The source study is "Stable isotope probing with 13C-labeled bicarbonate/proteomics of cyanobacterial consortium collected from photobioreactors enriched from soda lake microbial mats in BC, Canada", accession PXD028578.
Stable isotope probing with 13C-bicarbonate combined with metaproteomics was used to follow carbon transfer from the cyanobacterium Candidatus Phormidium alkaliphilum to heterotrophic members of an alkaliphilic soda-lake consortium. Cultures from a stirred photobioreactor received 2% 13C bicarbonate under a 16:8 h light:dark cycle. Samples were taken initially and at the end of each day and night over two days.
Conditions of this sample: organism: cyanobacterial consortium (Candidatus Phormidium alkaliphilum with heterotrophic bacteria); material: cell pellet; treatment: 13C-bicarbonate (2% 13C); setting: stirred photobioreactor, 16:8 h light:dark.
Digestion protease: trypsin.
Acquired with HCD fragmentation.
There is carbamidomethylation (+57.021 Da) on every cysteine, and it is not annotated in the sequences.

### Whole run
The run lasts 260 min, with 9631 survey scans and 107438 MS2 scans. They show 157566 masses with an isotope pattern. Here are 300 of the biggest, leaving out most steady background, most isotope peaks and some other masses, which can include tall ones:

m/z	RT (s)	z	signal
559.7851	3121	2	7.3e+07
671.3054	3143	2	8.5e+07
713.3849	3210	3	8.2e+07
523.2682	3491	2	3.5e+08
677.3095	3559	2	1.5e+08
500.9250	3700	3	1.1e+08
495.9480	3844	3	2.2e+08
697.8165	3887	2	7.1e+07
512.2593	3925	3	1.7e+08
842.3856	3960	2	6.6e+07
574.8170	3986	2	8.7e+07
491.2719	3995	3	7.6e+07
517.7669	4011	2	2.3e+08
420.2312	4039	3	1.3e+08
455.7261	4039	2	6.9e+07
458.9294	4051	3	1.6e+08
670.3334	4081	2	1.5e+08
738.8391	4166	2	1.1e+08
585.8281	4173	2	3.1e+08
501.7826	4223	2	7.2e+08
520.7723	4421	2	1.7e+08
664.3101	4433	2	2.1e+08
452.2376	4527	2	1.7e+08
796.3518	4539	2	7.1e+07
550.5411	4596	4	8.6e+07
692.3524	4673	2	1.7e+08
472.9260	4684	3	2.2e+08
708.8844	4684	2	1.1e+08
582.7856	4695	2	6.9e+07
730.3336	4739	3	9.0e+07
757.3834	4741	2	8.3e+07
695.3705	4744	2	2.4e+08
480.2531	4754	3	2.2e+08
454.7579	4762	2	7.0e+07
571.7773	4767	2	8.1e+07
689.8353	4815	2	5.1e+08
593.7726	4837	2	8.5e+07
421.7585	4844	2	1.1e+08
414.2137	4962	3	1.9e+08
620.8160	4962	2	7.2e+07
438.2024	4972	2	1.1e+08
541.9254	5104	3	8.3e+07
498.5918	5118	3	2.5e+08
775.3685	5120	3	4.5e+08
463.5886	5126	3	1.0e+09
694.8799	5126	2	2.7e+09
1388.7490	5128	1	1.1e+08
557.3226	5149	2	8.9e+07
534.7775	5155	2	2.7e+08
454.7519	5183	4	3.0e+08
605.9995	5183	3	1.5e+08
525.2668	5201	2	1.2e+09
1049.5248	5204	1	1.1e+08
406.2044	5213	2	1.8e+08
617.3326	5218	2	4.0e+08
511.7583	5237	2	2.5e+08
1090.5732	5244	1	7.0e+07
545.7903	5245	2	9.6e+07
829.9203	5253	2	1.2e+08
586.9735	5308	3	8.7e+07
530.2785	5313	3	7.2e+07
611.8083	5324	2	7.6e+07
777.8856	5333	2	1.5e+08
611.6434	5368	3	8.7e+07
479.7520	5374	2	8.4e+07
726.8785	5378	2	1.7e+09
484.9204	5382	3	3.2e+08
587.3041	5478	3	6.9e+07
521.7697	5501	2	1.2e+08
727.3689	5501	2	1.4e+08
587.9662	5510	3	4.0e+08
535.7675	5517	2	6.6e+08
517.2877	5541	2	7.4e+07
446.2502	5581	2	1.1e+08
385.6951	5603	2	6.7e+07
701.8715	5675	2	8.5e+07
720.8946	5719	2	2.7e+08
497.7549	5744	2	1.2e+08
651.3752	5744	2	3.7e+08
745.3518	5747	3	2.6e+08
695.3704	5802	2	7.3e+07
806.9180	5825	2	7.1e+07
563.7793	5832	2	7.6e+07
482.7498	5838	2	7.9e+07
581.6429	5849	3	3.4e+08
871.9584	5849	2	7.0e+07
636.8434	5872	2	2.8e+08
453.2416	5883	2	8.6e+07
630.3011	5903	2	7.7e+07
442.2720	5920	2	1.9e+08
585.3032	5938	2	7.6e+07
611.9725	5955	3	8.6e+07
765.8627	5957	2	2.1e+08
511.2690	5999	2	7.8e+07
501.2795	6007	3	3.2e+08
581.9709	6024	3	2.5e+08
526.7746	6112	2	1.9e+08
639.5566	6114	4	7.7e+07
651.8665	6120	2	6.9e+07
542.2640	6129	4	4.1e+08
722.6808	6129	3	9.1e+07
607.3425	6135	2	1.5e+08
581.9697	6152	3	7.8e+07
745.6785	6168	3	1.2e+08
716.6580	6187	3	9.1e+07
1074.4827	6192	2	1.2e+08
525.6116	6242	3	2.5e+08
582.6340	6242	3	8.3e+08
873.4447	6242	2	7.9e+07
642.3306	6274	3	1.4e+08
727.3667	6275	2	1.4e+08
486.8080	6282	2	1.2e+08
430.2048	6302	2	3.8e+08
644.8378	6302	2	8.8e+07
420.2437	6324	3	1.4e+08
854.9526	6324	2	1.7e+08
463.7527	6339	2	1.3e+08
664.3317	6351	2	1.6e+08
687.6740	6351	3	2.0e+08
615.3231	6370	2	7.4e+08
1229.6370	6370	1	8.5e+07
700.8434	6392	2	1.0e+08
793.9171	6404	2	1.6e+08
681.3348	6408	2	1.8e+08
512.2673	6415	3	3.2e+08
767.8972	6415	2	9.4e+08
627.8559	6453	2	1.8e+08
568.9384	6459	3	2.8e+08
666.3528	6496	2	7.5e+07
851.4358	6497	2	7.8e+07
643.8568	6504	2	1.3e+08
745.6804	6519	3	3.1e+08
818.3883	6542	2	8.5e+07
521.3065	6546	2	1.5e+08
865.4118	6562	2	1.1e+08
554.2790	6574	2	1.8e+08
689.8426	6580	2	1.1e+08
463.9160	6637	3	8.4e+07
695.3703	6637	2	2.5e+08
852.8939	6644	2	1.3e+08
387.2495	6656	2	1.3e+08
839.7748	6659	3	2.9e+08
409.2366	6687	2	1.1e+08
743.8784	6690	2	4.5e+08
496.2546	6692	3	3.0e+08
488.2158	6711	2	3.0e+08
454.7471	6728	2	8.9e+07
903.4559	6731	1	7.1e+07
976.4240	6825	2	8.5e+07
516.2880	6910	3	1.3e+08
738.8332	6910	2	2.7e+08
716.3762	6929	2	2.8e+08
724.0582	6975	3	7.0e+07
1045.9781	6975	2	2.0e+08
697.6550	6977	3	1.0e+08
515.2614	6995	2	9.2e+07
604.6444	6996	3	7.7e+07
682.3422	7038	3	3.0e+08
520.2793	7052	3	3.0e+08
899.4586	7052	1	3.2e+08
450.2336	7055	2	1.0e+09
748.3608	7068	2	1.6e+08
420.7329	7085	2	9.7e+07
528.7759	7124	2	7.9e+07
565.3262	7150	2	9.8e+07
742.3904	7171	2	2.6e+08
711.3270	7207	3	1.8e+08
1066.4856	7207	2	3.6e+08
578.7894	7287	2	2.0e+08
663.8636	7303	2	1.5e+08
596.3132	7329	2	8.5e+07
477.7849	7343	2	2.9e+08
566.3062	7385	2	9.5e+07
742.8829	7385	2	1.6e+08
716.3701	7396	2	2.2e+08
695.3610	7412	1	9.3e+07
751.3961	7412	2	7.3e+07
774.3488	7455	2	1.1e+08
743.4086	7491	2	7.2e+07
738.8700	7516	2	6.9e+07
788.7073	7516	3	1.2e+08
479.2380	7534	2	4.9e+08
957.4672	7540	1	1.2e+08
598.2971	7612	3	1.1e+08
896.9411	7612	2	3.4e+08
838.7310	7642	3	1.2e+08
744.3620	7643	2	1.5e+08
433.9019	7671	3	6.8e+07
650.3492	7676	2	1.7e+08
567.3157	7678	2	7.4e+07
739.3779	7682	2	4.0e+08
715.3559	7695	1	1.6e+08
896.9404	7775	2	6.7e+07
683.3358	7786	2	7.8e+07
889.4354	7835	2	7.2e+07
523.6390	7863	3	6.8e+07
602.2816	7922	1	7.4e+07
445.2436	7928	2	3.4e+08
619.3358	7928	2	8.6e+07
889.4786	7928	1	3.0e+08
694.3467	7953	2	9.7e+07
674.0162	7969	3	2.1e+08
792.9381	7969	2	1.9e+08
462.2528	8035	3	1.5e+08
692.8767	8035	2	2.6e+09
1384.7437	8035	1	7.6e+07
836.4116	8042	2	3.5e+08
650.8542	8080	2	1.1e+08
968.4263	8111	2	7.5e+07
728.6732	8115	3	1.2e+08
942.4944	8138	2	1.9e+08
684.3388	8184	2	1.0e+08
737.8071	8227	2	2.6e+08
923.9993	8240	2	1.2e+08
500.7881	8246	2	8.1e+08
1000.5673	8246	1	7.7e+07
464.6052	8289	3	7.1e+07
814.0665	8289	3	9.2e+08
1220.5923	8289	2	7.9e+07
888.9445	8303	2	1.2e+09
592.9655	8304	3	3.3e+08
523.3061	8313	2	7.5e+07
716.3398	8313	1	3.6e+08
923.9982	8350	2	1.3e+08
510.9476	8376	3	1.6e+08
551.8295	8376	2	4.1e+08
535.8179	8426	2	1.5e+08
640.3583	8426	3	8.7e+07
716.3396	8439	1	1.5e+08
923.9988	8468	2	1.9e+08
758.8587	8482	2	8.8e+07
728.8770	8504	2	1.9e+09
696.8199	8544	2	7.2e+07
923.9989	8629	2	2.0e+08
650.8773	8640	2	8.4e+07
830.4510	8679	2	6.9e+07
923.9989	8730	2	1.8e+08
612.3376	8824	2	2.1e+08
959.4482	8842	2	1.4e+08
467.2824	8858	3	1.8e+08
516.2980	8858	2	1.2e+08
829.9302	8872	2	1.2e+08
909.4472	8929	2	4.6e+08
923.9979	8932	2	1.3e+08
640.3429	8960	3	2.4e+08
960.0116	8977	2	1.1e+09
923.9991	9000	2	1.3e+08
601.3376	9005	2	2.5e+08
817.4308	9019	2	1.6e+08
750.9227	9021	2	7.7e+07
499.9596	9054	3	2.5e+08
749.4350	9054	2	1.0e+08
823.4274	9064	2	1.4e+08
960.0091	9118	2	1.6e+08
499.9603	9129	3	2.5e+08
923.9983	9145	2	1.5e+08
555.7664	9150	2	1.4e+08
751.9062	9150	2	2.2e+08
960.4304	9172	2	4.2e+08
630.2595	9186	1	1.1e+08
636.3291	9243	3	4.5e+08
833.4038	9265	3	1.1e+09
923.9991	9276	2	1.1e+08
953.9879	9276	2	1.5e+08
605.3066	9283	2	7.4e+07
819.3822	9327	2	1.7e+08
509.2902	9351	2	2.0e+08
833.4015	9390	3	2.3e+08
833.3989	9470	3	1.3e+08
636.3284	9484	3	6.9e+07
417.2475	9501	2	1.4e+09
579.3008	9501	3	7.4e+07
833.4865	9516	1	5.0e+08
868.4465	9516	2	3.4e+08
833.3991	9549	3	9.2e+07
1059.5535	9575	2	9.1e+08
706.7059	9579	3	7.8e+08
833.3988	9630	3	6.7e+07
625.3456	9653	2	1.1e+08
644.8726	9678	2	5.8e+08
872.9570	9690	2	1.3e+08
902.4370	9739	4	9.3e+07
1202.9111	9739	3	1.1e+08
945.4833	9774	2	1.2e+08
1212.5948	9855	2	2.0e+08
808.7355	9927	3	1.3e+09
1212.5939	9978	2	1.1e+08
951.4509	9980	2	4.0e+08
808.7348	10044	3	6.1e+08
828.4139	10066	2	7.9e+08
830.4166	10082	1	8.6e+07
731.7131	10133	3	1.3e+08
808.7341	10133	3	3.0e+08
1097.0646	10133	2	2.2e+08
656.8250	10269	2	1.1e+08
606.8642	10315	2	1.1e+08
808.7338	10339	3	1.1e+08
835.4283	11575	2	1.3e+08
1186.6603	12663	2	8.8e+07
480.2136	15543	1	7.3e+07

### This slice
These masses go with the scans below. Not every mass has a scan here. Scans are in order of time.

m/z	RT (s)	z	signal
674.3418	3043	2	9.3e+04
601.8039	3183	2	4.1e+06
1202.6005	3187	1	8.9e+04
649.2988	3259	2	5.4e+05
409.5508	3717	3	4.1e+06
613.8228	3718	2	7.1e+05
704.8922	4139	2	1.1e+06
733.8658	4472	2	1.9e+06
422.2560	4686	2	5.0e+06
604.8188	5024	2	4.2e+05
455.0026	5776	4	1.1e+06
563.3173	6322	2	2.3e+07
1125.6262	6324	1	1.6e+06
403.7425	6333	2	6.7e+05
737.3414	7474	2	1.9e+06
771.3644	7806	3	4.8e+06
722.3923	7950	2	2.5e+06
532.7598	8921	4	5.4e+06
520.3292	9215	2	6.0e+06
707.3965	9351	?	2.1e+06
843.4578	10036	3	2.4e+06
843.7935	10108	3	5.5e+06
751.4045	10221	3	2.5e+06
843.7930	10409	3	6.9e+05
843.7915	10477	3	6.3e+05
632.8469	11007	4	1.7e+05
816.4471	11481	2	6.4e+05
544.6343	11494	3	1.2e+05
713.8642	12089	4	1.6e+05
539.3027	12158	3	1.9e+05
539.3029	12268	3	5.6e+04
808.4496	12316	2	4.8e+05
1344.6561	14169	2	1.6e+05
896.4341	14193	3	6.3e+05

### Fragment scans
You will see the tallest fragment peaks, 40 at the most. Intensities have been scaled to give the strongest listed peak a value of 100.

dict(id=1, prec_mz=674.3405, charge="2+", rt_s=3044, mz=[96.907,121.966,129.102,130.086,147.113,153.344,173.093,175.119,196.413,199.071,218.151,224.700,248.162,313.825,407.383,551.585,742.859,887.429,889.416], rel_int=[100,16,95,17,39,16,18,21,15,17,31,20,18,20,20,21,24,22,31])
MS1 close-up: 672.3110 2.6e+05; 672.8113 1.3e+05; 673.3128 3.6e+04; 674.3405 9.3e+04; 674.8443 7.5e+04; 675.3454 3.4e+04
Sequence: unidentified

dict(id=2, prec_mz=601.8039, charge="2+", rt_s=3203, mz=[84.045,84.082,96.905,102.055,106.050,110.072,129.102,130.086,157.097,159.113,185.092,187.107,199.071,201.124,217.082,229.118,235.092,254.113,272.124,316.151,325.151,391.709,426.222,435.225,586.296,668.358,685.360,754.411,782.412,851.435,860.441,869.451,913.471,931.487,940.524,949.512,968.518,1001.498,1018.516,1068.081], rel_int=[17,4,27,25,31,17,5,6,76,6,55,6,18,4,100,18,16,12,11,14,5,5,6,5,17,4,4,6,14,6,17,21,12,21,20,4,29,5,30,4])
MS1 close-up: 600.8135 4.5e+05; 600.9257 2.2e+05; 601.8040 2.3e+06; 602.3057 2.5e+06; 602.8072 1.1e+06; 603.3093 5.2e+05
Sequence: SPSASRPVSVES 0.99
Explained peaks: 84.045 Imm-E-H2O, 102.055 Imm-E, 106.050 y1, 157.097 a2, 159.113 int(VS-CO), 185.092 b2, 187.107 int(VS), 201.124 int(VE-CO), 217.082 y2-H2O, 229.118 int(VE), 235.092 y2, 254.113 b3-H2O, 272.124 b3, 316.151 y3-H2O, 325.151 b4-H2O, 391.709 b8++, 426.222 b9-H2O++, 435.225 b9++, 586.296 b6, 782.412 b8, 851.435 b9-H2O, 860.441 y8, 869.451 b9, 913.471 y9-H2O, 931.487 y9, 940.524 a10, 968.518 b10, 1001.498 y10-NH3, 1018.516 y10

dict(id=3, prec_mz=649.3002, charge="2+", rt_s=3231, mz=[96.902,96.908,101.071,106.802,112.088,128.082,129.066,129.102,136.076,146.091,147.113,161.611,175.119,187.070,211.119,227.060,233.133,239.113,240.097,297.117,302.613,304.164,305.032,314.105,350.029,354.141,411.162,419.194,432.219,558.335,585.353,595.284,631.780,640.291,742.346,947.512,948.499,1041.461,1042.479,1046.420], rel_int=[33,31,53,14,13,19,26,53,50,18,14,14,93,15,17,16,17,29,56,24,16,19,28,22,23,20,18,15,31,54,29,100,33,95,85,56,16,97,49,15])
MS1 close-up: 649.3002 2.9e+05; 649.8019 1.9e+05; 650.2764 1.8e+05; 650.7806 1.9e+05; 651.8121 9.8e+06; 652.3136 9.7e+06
Sequence: QQGGGQFYQER 0.99
Explained peaks: 101.071 a1, 112.088 Imm-R-NH3, 136.076 Imm-Y, 175.119 y1, 239.113 b2-H2O, 240.097 b2-NH3, 297.117 b3-NH3, 304.164 y2, 354.141 b4-NH3, 411.162 b5-NH3, 432.219 y3, 595.284 y4, 640.291 prec-H2O++, 742.346 y5, 1041.461 y9

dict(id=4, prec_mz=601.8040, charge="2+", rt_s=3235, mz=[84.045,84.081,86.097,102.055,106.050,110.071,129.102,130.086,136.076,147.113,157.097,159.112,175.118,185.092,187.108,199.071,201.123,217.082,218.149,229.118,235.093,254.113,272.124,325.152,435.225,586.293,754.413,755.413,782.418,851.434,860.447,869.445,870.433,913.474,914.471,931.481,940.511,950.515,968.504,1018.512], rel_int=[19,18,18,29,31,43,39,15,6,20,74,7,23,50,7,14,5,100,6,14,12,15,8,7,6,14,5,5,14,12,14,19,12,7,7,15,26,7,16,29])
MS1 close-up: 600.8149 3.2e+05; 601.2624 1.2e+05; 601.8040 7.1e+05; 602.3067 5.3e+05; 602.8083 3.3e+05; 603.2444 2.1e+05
The same precursor as scan 2. Recurring here: scan 2's b9, b9++, b10, y1, y2, y8, y9 and y10.
Sequence: SPSASRPVSVES 0.99
Explained peaks: 84.045 Imm-E-H2O, 102.055 Imm-E, 106.050 y1, 157.097 a2, 159.112 int(VS-CO), 185.092 b2, 187.108 int(VS), 201.123 int(VE-CO), 217.082 y2-H2O, 229.118 int(VE), 235.093 y2, 254.113 b3-H2O, 272.124 b3, 325.152 b4-H2O, 435.225 b9++, 586.293 b6, 755.413 y7-H2O, 782.418 b8, 851.434 b9-H2O, 860.447 y8, 869.445 b9, 913.474 y9-H2O, 914.471 y9-NH3, 931.481 y9, 950.515 b10-H2O, 968.504 b10, 1018.512 y10

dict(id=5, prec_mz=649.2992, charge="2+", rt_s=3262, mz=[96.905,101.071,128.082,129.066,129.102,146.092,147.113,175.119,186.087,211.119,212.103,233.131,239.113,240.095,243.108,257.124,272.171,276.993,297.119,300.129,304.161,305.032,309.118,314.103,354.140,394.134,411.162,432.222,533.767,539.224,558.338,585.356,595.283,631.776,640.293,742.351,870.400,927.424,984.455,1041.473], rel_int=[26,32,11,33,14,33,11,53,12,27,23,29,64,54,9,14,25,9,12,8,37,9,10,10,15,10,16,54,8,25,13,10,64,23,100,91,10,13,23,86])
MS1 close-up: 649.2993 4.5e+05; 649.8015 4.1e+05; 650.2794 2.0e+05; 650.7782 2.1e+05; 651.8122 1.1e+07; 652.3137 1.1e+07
The same precursor as scan 3. Shared peaks include scan 3's y1, y2, y3, y4, y5 and y9.
Sequence: QQGGGQFYQER 0.99
Explained peaks: 101.071 a1, 175.119 y1, 186.087 int(QG), 239.113 b2-H2O, 240.095 b2-NH3, 243.108 int(QGG), 257.124 b2, 297.119 b3-NH3, 300.129 int(QGGG), 304.161 y2, 354.140 b4-NH3, 411.162 b5-NH3, 432.222 y3, 539.224 b6-NH3, 595.283 y4, 640.293 prec-H2O++, 742.351 y5, 870.400 y6, 927.424 y7, 984.455 y8, 1041.473 y9

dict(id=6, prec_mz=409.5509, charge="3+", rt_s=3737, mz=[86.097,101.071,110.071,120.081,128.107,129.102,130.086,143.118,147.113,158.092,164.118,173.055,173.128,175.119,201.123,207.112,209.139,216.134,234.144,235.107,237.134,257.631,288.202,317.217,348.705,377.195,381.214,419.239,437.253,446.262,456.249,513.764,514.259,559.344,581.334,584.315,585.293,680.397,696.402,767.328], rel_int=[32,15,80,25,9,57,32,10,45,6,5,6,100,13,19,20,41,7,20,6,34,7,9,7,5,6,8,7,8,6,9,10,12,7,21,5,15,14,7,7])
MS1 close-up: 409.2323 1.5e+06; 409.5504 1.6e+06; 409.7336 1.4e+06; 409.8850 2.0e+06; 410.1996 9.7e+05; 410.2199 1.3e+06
Sequence: TVDGGTHLEGLK 0.99
Explained peaks: 86.097 Imm-L/I, 110.071 Imm-H, 129.102 y1-H2O, 130.086 y1-NH3, 147.113 y1, 173.055 int(DG), 173.128 a2, 201.123 b2, 317.217 y3, 348.705 y6++, 446.262 y4, 456.249 y9++, 513.764 y10++, 559.344 y5, 696.402 y6
Probable second peptide in the scan: HVSLFSK, 2+, precursor 409.23. Ions: 234.144 y2, 237.134 b2, 381.214 y3, 437.253 b4, 584.315 b5, 680.397 y6

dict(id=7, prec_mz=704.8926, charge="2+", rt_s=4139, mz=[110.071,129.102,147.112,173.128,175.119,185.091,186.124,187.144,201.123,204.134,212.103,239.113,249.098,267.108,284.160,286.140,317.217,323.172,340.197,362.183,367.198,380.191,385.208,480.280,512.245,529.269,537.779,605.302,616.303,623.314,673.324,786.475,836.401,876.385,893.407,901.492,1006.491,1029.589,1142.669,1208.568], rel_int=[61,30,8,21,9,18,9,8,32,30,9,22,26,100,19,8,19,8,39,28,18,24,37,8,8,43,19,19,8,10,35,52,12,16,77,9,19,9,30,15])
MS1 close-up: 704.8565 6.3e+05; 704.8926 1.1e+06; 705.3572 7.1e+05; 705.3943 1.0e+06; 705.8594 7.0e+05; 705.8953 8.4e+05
Sequence: no peptide assigned

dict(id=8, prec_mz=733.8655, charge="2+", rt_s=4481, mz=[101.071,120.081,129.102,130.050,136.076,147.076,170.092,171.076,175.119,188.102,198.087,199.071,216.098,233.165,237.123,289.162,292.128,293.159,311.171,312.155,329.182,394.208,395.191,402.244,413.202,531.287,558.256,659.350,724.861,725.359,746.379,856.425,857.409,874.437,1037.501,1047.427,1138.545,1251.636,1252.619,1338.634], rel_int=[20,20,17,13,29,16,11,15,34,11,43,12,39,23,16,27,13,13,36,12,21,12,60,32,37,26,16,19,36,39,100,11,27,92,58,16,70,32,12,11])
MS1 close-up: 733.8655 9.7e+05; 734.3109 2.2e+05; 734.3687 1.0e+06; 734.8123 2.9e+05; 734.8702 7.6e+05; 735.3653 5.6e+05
Sequence: QSLTYQSQELNR 0.99
Explained peaks: 101.071 a1, 136.076 Imm-Y, 175.119 y1, 188.102 a2, 198.087 b2-H2O, 199.071 b2-NH3, 216.098 b2, 289.162 y2, 292.128 int(YQ), 311.171 b3-H2O, 312.155 b3-NH3, 329.182 b3, 402.244 y3, 413.202 b4-NH3, 531.287 y4, 659.350 y5, 724.861 prec-H2O++, 725.359 prec-NH3++, 746.379 y6, 856.425 y7-H2O, 857.409 y7-NH3, 874.437 y7, 1037.501 y8, 1138.545 y9, 1251.636 y10

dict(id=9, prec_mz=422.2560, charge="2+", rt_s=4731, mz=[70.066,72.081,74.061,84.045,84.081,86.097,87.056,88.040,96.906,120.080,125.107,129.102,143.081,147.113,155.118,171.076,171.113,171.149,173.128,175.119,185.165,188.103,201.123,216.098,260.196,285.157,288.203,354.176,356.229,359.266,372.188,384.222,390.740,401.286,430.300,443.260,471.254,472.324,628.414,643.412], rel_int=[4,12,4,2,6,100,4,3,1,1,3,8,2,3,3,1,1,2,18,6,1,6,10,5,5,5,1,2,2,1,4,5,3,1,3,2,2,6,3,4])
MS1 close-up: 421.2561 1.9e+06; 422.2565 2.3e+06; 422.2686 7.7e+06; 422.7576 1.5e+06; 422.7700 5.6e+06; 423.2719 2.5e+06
Sequence: KNEAIIR 0.30
Explained peaks: 84.045 Imm-E-H2O, 84.081 Imm-K-NH3, 86.097 Imm-L/I, 87.056 Imm-N, 175.119 y1, 288.203 y2, 354.176 b3-H2O, 372.188 b3, 401.286 y3, 472.324 y4

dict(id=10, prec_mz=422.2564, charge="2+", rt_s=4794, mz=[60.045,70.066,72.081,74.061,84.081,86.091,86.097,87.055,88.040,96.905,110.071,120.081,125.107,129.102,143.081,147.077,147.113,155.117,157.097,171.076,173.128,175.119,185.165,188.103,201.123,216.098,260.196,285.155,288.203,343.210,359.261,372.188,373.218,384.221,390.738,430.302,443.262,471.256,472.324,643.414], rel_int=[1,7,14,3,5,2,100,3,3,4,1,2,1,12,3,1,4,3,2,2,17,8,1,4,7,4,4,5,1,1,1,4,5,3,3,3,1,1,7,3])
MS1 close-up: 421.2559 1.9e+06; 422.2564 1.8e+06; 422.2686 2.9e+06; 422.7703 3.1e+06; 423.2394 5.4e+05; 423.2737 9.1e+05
Sequence: none found

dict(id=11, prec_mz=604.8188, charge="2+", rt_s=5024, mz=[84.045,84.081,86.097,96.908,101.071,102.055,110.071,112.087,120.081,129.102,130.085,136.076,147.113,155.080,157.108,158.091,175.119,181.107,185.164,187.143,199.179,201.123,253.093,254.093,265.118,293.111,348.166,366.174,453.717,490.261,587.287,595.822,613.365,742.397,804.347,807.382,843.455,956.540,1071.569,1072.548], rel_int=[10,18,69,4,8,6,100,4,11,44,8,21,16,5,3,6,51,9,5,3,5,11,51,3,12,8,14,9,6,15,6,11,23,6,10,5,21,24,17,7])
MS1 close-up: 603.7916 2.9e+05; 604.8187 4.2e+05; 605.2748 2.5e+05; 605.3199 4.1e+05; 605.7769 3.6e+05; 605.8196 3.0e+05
Sequence: HDITEPIRVE 0.99
Explained peaks: 84.045 Imm-E-H2O, 86.097 Imm-L/I, 102.055 Imm-E, 110.071 Imm-H, 112.087 Imm-R-NH3, 253.093 b2, 348.166 b3-H2O, 366.174 b3, 613.365 y5, 843.455 y7, 956.540 y8, 1071.569 y9

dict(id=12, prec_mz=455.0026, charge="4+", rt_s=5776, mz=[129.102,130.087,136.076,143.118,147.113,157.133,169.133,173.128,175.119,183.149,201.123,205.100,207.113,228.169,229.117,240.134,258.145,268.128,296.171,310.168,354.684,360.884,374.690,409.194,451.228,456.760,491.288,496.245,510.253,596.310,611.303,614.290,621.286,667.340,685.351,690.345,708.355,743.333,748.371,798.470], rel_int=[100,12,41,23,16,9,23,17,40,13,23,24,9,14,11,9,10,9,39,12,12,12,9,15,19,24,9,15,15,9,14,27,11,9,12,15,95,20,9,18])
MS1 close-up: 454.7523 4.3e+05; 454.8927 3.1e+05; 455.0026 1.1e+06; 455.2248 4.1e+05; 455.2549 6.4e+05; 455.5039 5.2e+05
Sequence: no confident match

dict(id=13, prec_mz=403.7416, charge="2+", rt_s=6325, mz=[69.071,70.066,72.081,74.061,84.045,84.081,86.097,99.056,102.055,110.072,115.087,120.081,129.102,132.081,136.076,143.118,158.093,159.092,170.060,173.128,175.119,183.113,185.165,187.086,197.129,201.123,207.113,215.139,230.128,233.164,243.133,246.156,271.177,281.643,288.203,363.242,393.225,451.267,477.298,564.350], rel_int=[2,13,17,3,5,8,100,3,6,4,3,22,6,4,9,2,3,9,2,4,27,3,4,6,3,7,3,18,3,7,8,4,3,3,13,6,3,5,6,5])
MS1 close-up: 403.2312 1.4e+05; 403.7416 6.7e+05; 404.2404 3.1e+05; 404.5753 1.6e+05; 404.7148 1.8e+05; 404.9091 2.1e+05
Sequence: unassigned

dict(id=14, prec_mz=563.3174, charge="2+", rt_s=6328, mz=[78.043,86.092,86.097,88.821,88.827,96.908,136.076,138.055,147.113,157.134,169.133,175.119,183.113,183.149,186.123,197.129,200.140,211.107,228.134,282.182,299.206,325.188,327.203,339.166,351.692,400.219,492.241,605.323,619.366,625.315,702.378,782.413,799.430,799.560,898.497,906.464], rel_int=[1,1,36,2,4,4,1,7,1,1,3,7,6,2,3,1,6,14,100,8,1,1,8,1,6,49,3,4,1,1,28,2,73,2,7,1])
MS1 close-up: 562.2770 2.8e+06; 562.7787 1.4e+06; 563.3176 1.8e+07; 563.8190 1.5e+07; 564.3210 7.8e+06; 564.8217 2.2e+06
Sequence: LNVPPLTSER 0.99
Explained peaks: 86.097 Imm-L/I, 169.133 int(VP-CO), 175.119 y1, 197.129 int(VP), 200.140 a2, 211.107 b2-NH3, 228.134 b2, 299.206 a3, 327.203 b3, 351.692 y6++, 400.219 y7++, 492.241 y4, 605.323 y5, 625.315 int(PPLTSE), 702.378 y6, 799.430 y7, 898.497 y8

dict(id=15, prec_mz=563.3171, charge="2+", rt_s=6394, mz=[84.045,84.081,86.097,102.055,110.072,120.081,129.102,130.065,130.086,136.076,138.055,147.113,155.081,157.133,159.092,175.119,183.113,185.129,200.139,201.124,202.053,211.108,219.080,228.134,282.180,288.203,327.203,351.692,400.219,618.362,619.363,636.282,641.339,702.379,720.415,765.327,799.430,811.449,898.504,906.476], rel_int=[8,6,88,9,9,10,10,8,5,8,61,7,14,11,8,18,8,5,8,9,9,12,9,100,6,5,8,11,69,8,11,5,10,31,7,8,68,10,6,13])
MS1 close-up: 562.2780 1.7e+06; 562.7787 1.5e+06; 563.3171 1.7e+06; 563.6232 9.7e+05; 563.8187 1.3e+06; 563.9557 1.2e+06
The same precursor as scan 14. The peaks in common include that scan's b2, b3, y1, y6, y6++, y7, y7++ and y8.
Sequence: LNVPPLTSER 0.90
Explained peaks: 84.045 Imm-E-H2O, 86.097 Imm-L/I, 102.055 Imm-E, 175.119 y1, 200.139 a2, 211.108 b2-NH3, 228.134 b2, 327.203 b3, 351.692 y6++, 400.219 y7++, 702.379 y6, 799.430 y7, 898.504 y8

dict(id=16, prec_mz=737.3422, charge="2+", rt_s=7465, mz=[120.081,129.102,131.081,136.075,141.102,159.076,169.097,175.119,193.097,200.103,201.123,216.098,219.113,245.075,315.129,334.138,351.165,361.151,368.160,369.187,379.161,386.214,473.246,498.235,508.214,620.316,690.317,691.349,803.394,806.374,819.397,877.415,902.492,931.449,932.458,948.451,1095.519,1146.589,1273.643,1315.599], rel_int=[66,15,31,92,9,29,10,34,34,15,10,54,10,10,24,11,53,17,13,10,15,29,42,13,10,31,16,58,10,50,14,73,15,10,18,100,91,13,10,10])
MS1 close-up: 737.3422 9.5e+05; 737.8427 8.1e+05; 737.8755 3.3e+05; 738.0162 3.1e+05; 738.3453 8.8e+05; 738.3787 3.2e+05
Sequence: SAGYFAADAFSPNR 0.99
Explained peaks: 120.081 Imm-F, 131.081 a2, 136.075 Imm-Y, 159.076 b2, 175.119 y1, 216.098 b3, 219.113 int(FA), 334.138 int(DAF), 351.165 a4, 361.151 b4-H2O, 368.160 int(GYF), 369.187 y3-NH3, 379.161 b4, 386.214 y3, 473.246 y4, 508.214 b5-H2O, 620.316 y5, 691.349 y6, 806.374 y7, 877.415 y8, 948.451 y9, 1095.519 y10, 1315.599 y12

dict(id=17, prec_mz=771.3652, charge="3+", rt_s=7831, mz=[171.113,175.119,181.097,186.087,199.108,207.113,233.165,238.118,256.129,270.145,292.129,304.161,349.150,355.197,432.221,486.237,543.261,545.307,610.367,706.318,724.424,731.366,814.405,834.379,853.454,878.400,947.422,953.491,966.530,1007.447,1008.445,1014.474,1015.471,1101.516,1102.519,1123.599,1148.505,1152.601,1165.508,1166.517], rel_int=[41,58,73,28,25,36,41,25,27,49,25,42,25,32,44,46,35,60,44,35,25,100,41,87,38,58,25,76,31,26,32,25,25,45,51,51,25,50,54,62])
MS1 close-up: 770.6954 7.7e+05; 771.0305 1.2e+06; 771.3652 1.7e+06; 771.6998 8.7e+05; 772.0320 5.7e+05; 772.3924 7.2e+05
Sequence: unidentified

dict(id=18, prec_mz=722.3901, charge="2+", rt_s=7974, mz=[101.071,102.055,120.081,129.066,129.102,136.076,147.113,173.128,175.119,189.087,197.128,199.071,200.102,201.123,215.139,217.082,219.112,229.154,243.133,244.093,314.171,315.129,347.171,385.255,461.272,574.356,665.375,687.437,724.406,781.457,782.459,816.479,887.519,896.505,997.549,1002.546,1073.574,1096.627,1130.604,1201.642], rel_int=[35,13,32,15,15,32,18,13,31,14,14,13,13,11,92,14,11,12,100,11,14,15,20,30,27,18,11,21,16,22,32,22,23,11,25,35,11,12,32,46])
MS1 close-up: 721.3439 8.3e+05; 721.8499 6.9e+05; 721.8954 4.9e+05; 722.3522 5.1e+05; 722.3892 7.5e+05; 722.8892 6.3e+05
Sequence: no peptide assigned

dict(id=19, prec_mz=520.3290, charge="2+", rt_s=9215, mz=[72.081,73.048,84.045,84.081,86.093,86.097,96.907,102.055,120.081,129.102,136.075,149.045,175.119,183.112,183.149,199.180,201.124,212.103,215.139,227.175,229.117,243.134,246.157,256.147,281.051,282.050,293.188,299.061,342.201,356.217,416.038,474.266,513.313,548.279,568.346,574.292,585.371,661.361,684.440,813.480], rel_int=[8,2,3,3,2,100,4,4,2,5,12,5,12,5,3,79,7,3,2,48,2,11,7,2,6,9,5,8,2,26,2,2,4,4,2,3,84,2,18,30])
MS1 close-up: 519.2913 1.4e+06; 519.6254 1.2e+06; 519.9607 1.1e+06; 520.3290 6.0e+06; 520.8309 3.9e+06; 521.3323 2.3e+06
Sequence: LLEVPISLR 0.99
Explained peaks: 72.081 Imm-V, 84.045 Imm-E-H2O, 86.097 Imm-L/I, 102.055 Imm-E, 175.119 y1, 183.112 int(IS-H2O), 199.180 a2, 201.124 int(IS), 215.139 int(LE-CO), 227.175 b2, 229.117 int(EV), 243.134 int(LE), 293.188 y5++, 342.201 int(LEV), 356.217 b3, 568.346 y5-NH3, 585.371 y5, 684.440 y6, 813.480 y7

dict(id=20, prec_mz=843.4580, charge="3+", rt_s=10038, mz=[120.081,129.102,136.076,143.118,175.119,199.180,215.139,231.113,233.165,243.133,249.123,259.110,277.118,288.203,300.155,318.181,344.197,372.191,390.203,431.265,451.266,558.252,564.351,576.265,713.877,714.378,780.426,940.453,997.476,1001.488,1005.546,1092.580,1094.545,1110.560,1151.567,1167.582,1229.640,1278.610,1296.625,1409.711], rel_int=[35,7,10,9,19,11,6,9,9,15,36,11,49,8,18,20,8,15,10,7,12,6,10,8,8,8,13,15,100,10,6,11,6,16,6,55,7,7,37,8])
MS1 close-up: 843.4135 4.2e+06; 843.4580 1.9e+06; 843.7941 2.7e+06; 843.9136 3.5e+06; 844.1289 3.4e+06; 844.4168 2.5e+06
Sequence: GLFLIDKDGVIQHSTINNLAFGR 0.90
Explained peaks: 120.081 Imm-F, 143.118 a2, 175.119 y1, 318.181 b3, 431.265 b4, 1005.546 y9, 1092.580 y10, 1229.640 y11

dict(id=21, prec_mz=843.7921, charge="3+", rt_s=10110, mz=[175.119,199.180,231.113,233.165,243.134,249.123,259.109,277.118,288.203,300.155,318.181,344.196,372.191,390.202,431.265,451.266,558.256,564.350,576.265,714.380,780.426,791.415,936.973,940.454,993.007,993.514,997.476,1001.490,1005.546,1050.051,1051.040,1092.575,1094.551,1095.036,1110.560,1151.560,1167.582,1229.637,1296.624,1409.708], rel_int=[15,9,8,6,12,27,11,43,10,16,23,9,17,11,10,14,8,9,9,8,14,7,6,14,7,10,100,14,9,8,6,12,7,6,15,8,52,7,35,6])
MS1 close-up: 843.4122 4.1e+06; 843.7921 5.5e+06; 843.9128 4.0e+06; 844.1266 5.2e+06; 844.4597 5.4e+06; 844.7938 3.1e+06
Sequence: GLFLIDKDGVIQHSTINNLAFGR as its M+1 isotope 0.80; GLFLIDKDGVIQ[Deamidated]HSTINNLAFGR 0.05
A deamidated peptide is hard to tell from a heavier isotope of the unmodified one.
Explained peaks for the first candidate: 175.119 y1, 318.181 b3, 431.265 b4, 791.415 y7, 993.007 y18++, 993.514 y18++ isotope, 1005.546 y9, 1092.575 y10, 1229.637 y11

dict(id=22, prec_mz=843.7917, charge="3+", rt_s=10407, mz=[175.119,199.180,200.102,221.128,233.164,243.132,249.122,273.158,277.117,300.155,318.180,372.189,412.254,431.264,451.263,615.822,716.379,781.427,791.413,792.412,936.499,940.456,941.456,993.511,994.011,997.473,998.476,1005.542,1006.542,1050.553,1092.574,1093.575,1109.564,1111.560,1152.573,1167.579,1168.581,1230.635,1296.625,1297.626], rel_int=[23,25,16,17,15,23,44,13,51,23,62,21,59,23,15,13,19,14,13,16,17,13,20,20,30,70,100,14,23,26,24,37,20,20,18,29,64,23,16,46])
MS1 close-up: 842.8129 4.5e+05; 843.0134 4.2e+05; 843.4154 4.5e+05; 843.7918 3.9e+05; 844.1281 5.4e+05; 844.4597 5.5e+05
Sequence: GLFLIDKDGVIQHSTINNLAFGR as its M+1 isotope 0.55; GLFLIDKDGVIQ[Deamidated]HSTINNLAFGR 0.10; GLFLIDKDGVIQHSTINN[Deamidated]LAFGR 0.10; GLFLIDKDGVIQHSTIN[Deamidated]NLAFGR 0.05
Explained peaks for the first candidate: 175.119 y1, 318.180 b3, 431.264 b4, 791.413 y7, 792.412 y7 isotope, 1005.542 y9, 1006.542 y9 isotope, 1092.574 y10, 1093.575 y10 isotope

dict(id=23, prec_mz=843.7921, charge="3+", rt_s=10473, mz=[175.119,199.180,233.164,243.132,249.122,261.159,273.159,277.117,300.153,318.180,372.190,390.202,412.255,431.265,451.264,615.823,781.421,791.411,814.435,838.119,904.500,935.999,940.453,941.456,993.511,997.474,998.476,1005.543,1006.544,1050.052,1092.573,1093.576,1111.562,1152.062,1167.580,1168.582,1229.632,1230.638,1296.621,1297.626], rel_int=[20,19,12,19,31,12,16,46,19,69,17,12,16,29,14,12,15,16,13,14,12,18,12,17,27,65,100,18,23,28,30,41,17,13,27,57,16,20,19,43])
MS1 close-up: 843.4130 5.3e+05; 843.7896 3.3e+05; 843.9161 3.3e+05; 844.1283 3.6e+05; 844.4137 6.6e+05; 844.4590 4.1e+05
Compared with scan 20, the neutral mass is about 1.00 Da heavier. The peaks in common include scan 20's b3, b4, y1, y9, y10 and y11.
Sequence: GLFLIDKDGVIQ[Deamidated]HSTINNLAFGR 0.85
Explained peaks: 175.119 y1, 318.180 b3, 431.265 b4, 791.411 y7, 814.435 y15++, 838.119 prec-NH3+++, 904.500 y8, 935.999 y17++, 993.511 y18++, 1005.543 y9, 1006.544 y9 isotope, 1050.052 y19++, 1092.573 y10, 1093.576 y10 isotope, 1229.632 y11, 1230.638 y11 isotope

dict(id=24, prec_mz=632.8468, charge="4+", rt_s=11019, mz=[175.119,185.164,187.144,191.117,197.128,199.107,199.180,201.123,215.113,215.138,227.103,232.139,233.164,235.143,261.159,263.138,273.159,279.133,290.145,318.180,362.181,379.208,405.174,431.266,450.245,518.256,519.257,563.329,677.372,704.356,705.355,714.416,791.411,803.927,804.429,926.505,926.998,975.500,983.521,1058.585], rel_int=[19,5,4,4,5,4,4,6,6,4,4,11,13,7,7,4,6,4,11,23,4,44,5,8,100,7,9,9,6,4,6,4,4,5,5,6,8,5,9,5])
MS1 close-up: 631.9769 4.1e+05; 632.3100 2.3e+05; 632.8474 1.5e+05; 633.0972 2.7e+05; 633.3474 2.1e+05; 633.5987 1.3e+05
Same neutral mass as scan 20, in a different charge state, but 16 min later. Recurring here: that scan's b3, b4 and y1.
Sequence: GLFLIDKDGVIQHSTINNLAFGR 0.90
Explained peaks: 175.119 y1, 187.144 int(TI-CO), 197.128 int(TI-H2O), 215.113 y2-NH3, 215.138 int(TI), 232.139 y2, 233.164 int(LF-CO), 261.159 int(LF), 318.180 b3, 362.181 y3-NH3, 379.208 y3, 431.266 b4, 450.245 y4, 563.329 y5, 677.372 y6, 791.411 y7, 803.927 b15-H2O++, 804.429 b15-NH3++, 926.505 b17++, 983.521 b18++, 1058.585 b10

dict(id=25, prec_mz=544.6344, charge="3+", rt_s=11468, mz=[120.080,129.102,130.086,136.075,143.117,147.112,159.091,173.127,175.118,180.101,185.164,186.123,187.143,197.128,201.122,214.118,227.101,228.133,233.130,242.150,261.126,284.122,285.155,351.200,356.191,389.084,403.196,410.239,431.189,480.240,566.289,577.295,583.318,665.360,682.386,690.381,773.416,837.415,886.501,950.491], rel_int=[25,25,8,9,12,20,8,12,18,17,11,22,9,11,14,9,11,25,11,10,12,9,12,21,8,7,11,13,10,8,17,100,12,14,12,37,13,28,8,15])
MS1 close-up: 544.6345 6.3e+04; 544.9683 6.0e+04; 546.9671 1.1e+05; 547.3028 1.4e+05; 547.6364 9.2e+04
Sequence: AGLNVGAVLM[Oxidation]LPEGFK 0.99
Explained peaks: 120.080 Imm-F, 129.102 y1-H2O, 130.086 y1-NH3, 147.112 y1, 186.123 int(NV-CO), 214.118 int(NV), 227.101 int(PE), 228.133 int(LN), 233.130 int(LM[Oxidation]-CO), 242.150 b3, 261.126 int(LM[Oxidation]), 284.122 int(PEG), 285.155 int(GLN), 351.200 y3, 356.191 b4, 431.189 int(PEGF), 480.240 y4, 566.289 b7-NH3, 577.295 y5, 583.318 b7, 665.360 b8-NH3, 682.386 b8, 690.381 y6, 773.416 y7-CH4SO, 837.415 y7, 886.501 y8-CH4SO, 950.491 y8

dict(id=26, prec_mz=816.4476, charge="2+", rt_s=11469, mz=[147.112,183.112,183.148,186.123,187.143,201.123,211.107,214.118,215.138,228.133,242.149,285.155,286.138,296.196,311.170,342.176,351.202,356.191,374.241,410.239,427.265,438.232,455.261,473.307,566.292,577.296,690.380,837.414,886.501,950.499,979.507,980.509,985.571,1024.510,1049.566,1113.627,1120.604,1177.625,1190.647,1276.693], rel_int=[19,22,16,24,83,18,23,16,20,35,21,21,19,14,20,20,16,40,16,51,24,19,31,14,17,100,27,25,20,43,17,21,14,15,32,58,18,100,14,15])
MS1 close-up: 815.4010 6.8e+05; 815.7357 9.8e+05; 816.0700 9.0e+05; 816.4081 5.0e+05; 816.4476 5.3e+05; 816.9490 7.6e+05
Same neutral mass as scan 25, at another charge and at about the same time. Recurring here: scan 25's b3, b4, y1, y3, y5, y6, y7 and y8.
Sequence: AGLNVGAVLM[Oxidation]LPEGFK 0.99
Explained peaks: 147.112 y1, 186.123 int(NV-CO), 214.118 int(NV), 228.133 int(LN), 242.149 b3, 285.155 int(GLN), 342.176 int(NVGA), 351.202 y3, 356.191 b4, 427.265 a5, 438.232 b5-NH3, 455.261 b5, 566.292 b7-NH3, 577.296 y5, 690.380 y6, 837.414 y7, 886.501 y8-CH4SO, 950.499 y8, 985.571 y9-CH4SO, 1049.566 y9, 1113.627 y11-CH4SO, 1120.604 y10, 1177.625 y11, 1276.693 y12

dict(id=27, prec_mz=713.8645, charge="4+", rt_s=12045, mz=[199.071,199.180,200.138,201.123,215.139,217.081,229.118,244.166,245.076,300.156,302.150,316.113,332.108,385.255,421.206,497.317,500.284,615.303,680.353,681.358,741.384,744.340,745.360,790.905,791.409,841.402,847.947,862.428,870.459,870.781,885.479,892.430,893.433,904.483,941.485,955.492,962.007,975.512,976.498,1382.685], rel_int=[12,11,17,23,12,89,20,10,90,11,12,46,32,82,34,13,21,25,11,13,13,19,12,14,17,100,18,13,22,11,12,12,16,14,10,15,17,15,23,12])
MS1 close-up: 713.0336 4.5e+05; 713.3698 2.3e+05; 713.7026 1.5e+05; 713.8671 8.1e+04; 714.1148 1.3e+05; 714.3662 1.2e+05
Sequence: DEALDEVKGEIAEKIEQLPEDDPLR as its M+1 isotope 0.90
Explained peaks: 201.123 int(LD-CO), 217.081 a2, 229.118 int(LD), 245.076 b2, 300.156 int(ALD), 316.113 b3, 385.255 y3, 421.206 y7++, 500.284 y4, 615.303 y5, 791.409 y13++, 841.402 y7, 976.498 y17++

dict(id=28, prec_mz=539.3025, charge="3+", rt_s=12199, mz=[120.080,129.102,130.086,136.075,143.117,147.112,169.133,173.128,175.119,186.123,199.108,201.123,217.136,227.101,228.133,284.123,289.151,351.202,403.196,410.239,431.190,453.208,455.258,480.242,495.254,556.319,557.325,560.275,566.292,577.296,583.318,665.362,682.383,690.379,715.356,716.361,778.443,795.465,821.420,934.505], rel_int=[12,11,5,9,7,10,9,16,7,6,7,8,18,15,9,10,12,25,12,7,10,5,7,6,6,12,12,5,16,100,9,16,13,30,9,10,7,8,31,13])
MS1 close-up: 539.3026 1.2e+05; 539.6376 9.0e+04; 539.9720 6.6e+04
Against scan 26, the neutral mass is about 15.99 Da lighter. Shared peaks include that scan's b5, y1, y3, y5 and y6. Shifted by that mass: scan 26's y7 to 821.420, y8 to 934.505.
Sequence: AGLNVGAVLMLPEGFK 0.99
Explained peaks: 120.080 Imm-F, 129.102 y1-H2O, 130.086 y1-NH3, 147.112 y1, 199.108 int(PE-CO), 227.101 int(PE), 228.133 int(LN), 284.123 int(PEG), 289.151 y5++, 351.202 y3, 431.190 int(PEGF), 455.258 b5, 480.242 y4, 495.254 b6-NH3, 560.275 y5-NH3, 566.292 b7-NH3, 577.296 y5, 583.318 b7, 665.362 b8-NH3, 682.383 b8, 690.379 y6, 778.443 b9-NH3, 795.465 b9, 821.420 y7, 934.505 y8

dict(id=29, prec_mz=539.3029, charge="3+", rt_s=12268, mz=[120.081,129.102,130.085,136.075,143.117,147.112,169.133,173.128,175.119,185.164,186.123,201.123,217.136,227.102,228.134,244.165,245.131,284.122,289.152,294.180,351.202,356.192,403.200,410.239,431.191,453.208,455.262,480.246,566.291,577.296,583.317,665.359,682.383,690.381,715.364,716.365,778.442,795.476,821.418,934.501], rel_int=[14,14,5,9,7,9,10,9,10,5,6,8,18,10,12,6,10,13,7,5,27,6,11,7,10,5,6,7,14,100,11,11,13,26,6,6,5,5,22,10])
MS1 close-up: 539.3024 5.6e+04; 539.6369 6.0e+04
Same precursor as scan 28. Shared peaks include scan 28's y1, y3, y4, y5, y5++, y6, y7 and y8.
Sequence: AGLNVGAVLMLPEGFK 0.99
Explained peaks: 120.081 Imm-F, 129.102 y1-H2O, 130.085 y1-NH3, 147.112 y1, 217.136 int(LM-CO), 227.102 int(PE), 228.134 int(LN), 245.131 int(LM), 284.122 int(PEG), 289.152 y5++, 294.180 y2, 351.202 y3, 356.192 b4, 431.191 int(PEGF), 455.262 b5, 480.246 y4, 566.291 b7-NH3, 577.296 y5, 583.317 b7, 665.359 b8-NH3, 682.383 b8, 690.381 y6, 778.442 b9-NH3, 795.476 b9, 821.418 y7, 934.501 y8

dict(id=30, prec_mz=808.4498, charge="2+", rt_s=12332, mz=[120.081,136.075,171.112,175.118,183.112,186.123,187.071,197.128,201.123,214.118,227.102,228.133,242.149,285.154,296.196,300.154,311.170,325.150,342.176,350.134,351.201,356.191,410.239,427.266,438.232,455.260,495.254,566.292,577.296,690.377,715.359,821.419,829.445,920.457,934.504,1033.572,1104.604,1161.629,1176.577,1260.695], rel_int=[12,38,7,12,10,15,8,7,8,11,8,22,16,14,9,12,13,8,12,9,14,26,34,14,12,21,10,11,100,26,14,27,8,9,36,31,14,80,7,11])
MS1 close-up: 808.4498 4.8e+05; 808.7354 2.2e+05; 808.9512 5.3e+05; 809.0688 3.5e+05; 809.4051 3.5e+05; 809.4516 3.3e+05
Same neutral mass as scan 28, in a different charge state, but 2 min later. Shared peaks include that scan's b5, y3, y5, y6, y7 and y8.
Sequence: AGLNVGAVLMLPEGFK 0.99
Explained peaks: 120.081 Imm-F, 171.112 int(GL), 186.123 int(NV-CO), 187.071 int(EG), 214.118 int(NV), 227.102 int(PE), 228.133 int(LN), 242.149 b3, 285.154 int(GLN), 342.176 int(NVGA), 351.201 y3, 356.191 b4, 427.266 a5, 438.232 b5-NH3, 455.260 b5, 495.254 b6-NH3, 566.292 b7-NH3, 577.296 y5, 690.377 y6, 821.419 y7, 934.504 y8, 1033.572 y9, 1104.604 y10, 1161.629 y11, 1260.695 y12

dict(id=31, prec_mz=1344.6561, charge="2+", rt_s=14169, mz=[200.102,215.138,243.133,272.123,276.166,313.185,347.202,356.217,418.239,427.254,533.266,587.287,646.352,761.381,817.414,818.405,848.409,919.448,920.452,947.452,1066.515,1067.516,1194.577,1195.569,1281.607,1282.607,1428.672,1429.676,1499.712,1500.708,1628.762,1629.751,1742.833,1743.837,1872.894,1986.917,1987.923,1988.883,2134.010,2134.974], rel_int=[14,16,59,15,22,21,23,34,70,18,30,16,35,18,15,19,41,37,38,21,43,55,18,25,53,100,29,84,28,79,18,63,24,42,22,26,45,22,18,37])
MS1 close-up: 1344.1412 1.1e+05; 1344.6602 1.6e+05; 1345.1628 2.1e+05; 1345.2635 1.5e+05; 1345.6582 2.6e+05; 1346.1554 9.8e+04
Sequence: LELAQFDELEAFSQFASDLDAATR as its M+1 isotope 0.98
Explained peaks: 200.102 int(AQ), 215.138 a2, 243.133 b2, 276.166 y2, 313.185 int(LAQ), 347.202 y3, 356.217 b3, 418.239 y4, 427.254 b4, 533.266 y5, 646.352 y6, 761.381 y7, 817.414 b7, 848.409 y8, 919.448 y9, 920.452 y9 isotope, 1066.515 y10, 1067.516 y10 isotope, 1194.577 y11, 1281.607 y12, 1282.607 y12 isotope, 1428.672 y13, 1429.676 y13 isotope, 1499.712 y14, 1500.708 y14 isotope, 1628.762 y15, 1629.751 y15 isotope

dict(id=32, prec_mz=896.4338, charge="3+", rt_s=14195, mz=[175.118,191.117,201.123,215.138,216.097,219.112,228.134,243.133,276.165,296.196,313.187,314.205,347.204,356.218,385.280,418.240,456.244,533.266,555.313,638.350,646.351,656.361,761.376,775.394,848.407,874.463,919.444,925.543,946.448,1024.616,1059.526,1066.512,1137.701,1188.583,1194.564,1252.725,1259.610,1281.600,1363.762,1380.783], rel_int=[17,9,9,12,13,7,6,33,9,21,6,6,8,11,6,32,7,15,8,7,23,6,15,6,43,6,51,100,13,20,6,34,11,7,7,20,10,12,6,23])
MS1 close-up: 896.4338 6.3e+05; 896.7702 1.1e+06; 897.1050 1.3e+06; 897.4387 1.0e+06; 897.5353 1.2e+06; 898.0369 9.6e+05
Sequence: LELAQFDELEAFSQFASDLDAATR 0.99
Explained peaks: 175.118 y1, 191.117 int(AF-CO), 215.138 a2, 216.097 int(SQ), 219.112 int(AF), 243.133 b2, 276.165 y2, 313.187 int(LAQ), 347.204 y3, 356.218 b3, 418.240 y4, 533.266 y5, 555.313 b5, 646.351 y6, 761.376 y7, 848.407 y8, 919.444 y9, 946.448 b8, 1059.526 b9, 1066.512 y10, 1188.583 b10, 1194.564 y11, 1259.610 b11, 1281.600 y12
Probable second peptide in the scan: ISLVQDLVPILEQVAR, 2+, precursor 897.03. Ions: 201.123 b2, 314.205 b3, 656.361 b6, 925.543 y8, 1024.616 y9, 1137.701 y10, 1252.725 y11, 1380.783 y12

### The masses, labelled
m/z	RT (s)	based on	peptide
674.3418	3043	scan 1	unassigned
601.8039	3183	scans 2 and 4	SPSASRPVSVES
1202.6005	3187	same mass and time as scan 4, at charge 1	SPSASRPVSVES
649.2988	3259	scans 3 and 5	QQGGGQFYQER
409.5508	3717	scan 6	TVDGGTHLEGLK
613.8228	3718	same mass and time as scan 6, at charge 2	TVDGGTHLEGLK
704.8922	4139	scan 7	unassigned
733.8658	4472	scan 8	QSLTYQSQELNR
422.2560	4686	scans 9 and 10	KNEAIIR (only a guess)
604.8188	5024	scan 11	HDITEPIRVE
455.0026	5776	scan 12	unassigned
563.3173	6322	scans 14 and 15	LNVPPLTSER
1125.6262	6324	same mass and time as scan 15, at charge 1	LNVPPLTSER
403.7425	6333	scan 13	unassigned
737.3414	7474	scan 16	SAGYFAADAFSPNR
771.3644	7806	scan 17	unassigned
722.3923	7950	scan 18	unassigned
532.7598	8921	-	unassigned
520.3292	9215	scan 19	LLEVPISLR
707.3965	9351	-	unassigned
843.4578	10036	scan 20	GLFLIDKDGVIQHSTINNLAFGR
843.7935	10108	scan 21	GLFLIDKDGVIQHSTINNLAFGR as its M+1 isotope (uncertain)
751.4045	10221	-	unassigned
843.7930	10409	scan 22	GLFLIDKDGVIQHSTINNLAFGR as its M+1 isotope (modification uncertain)
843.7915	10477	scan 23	GLFLIDKDGVIQ[Deamidated]HSTINNLAFGR
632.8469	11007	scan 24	GLFLIDKDGVIQHSTINNLAFGR
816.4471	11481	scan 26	AGLNVGAVLM[Oxidation]LPEGFK
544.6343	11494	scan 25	AGLNVGAVLM[Oxidation]LPEGFK
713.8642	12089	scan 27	DEALDEVKGEIAEKIEQLPEDDPLR as its M+1 isotope
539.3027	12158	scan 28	AGLNVGAVLMLPEGFK
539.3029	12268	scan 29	AGLNVGAVLMLPEGFK
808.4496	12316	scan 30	AGLNVGAVLMLPEGFK
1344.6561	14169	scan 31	LELAQFDELEAFSQFASDLDAATR as its M+1 isotope
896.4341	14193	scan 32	LELAQFDELEAFSQFASDLDAATR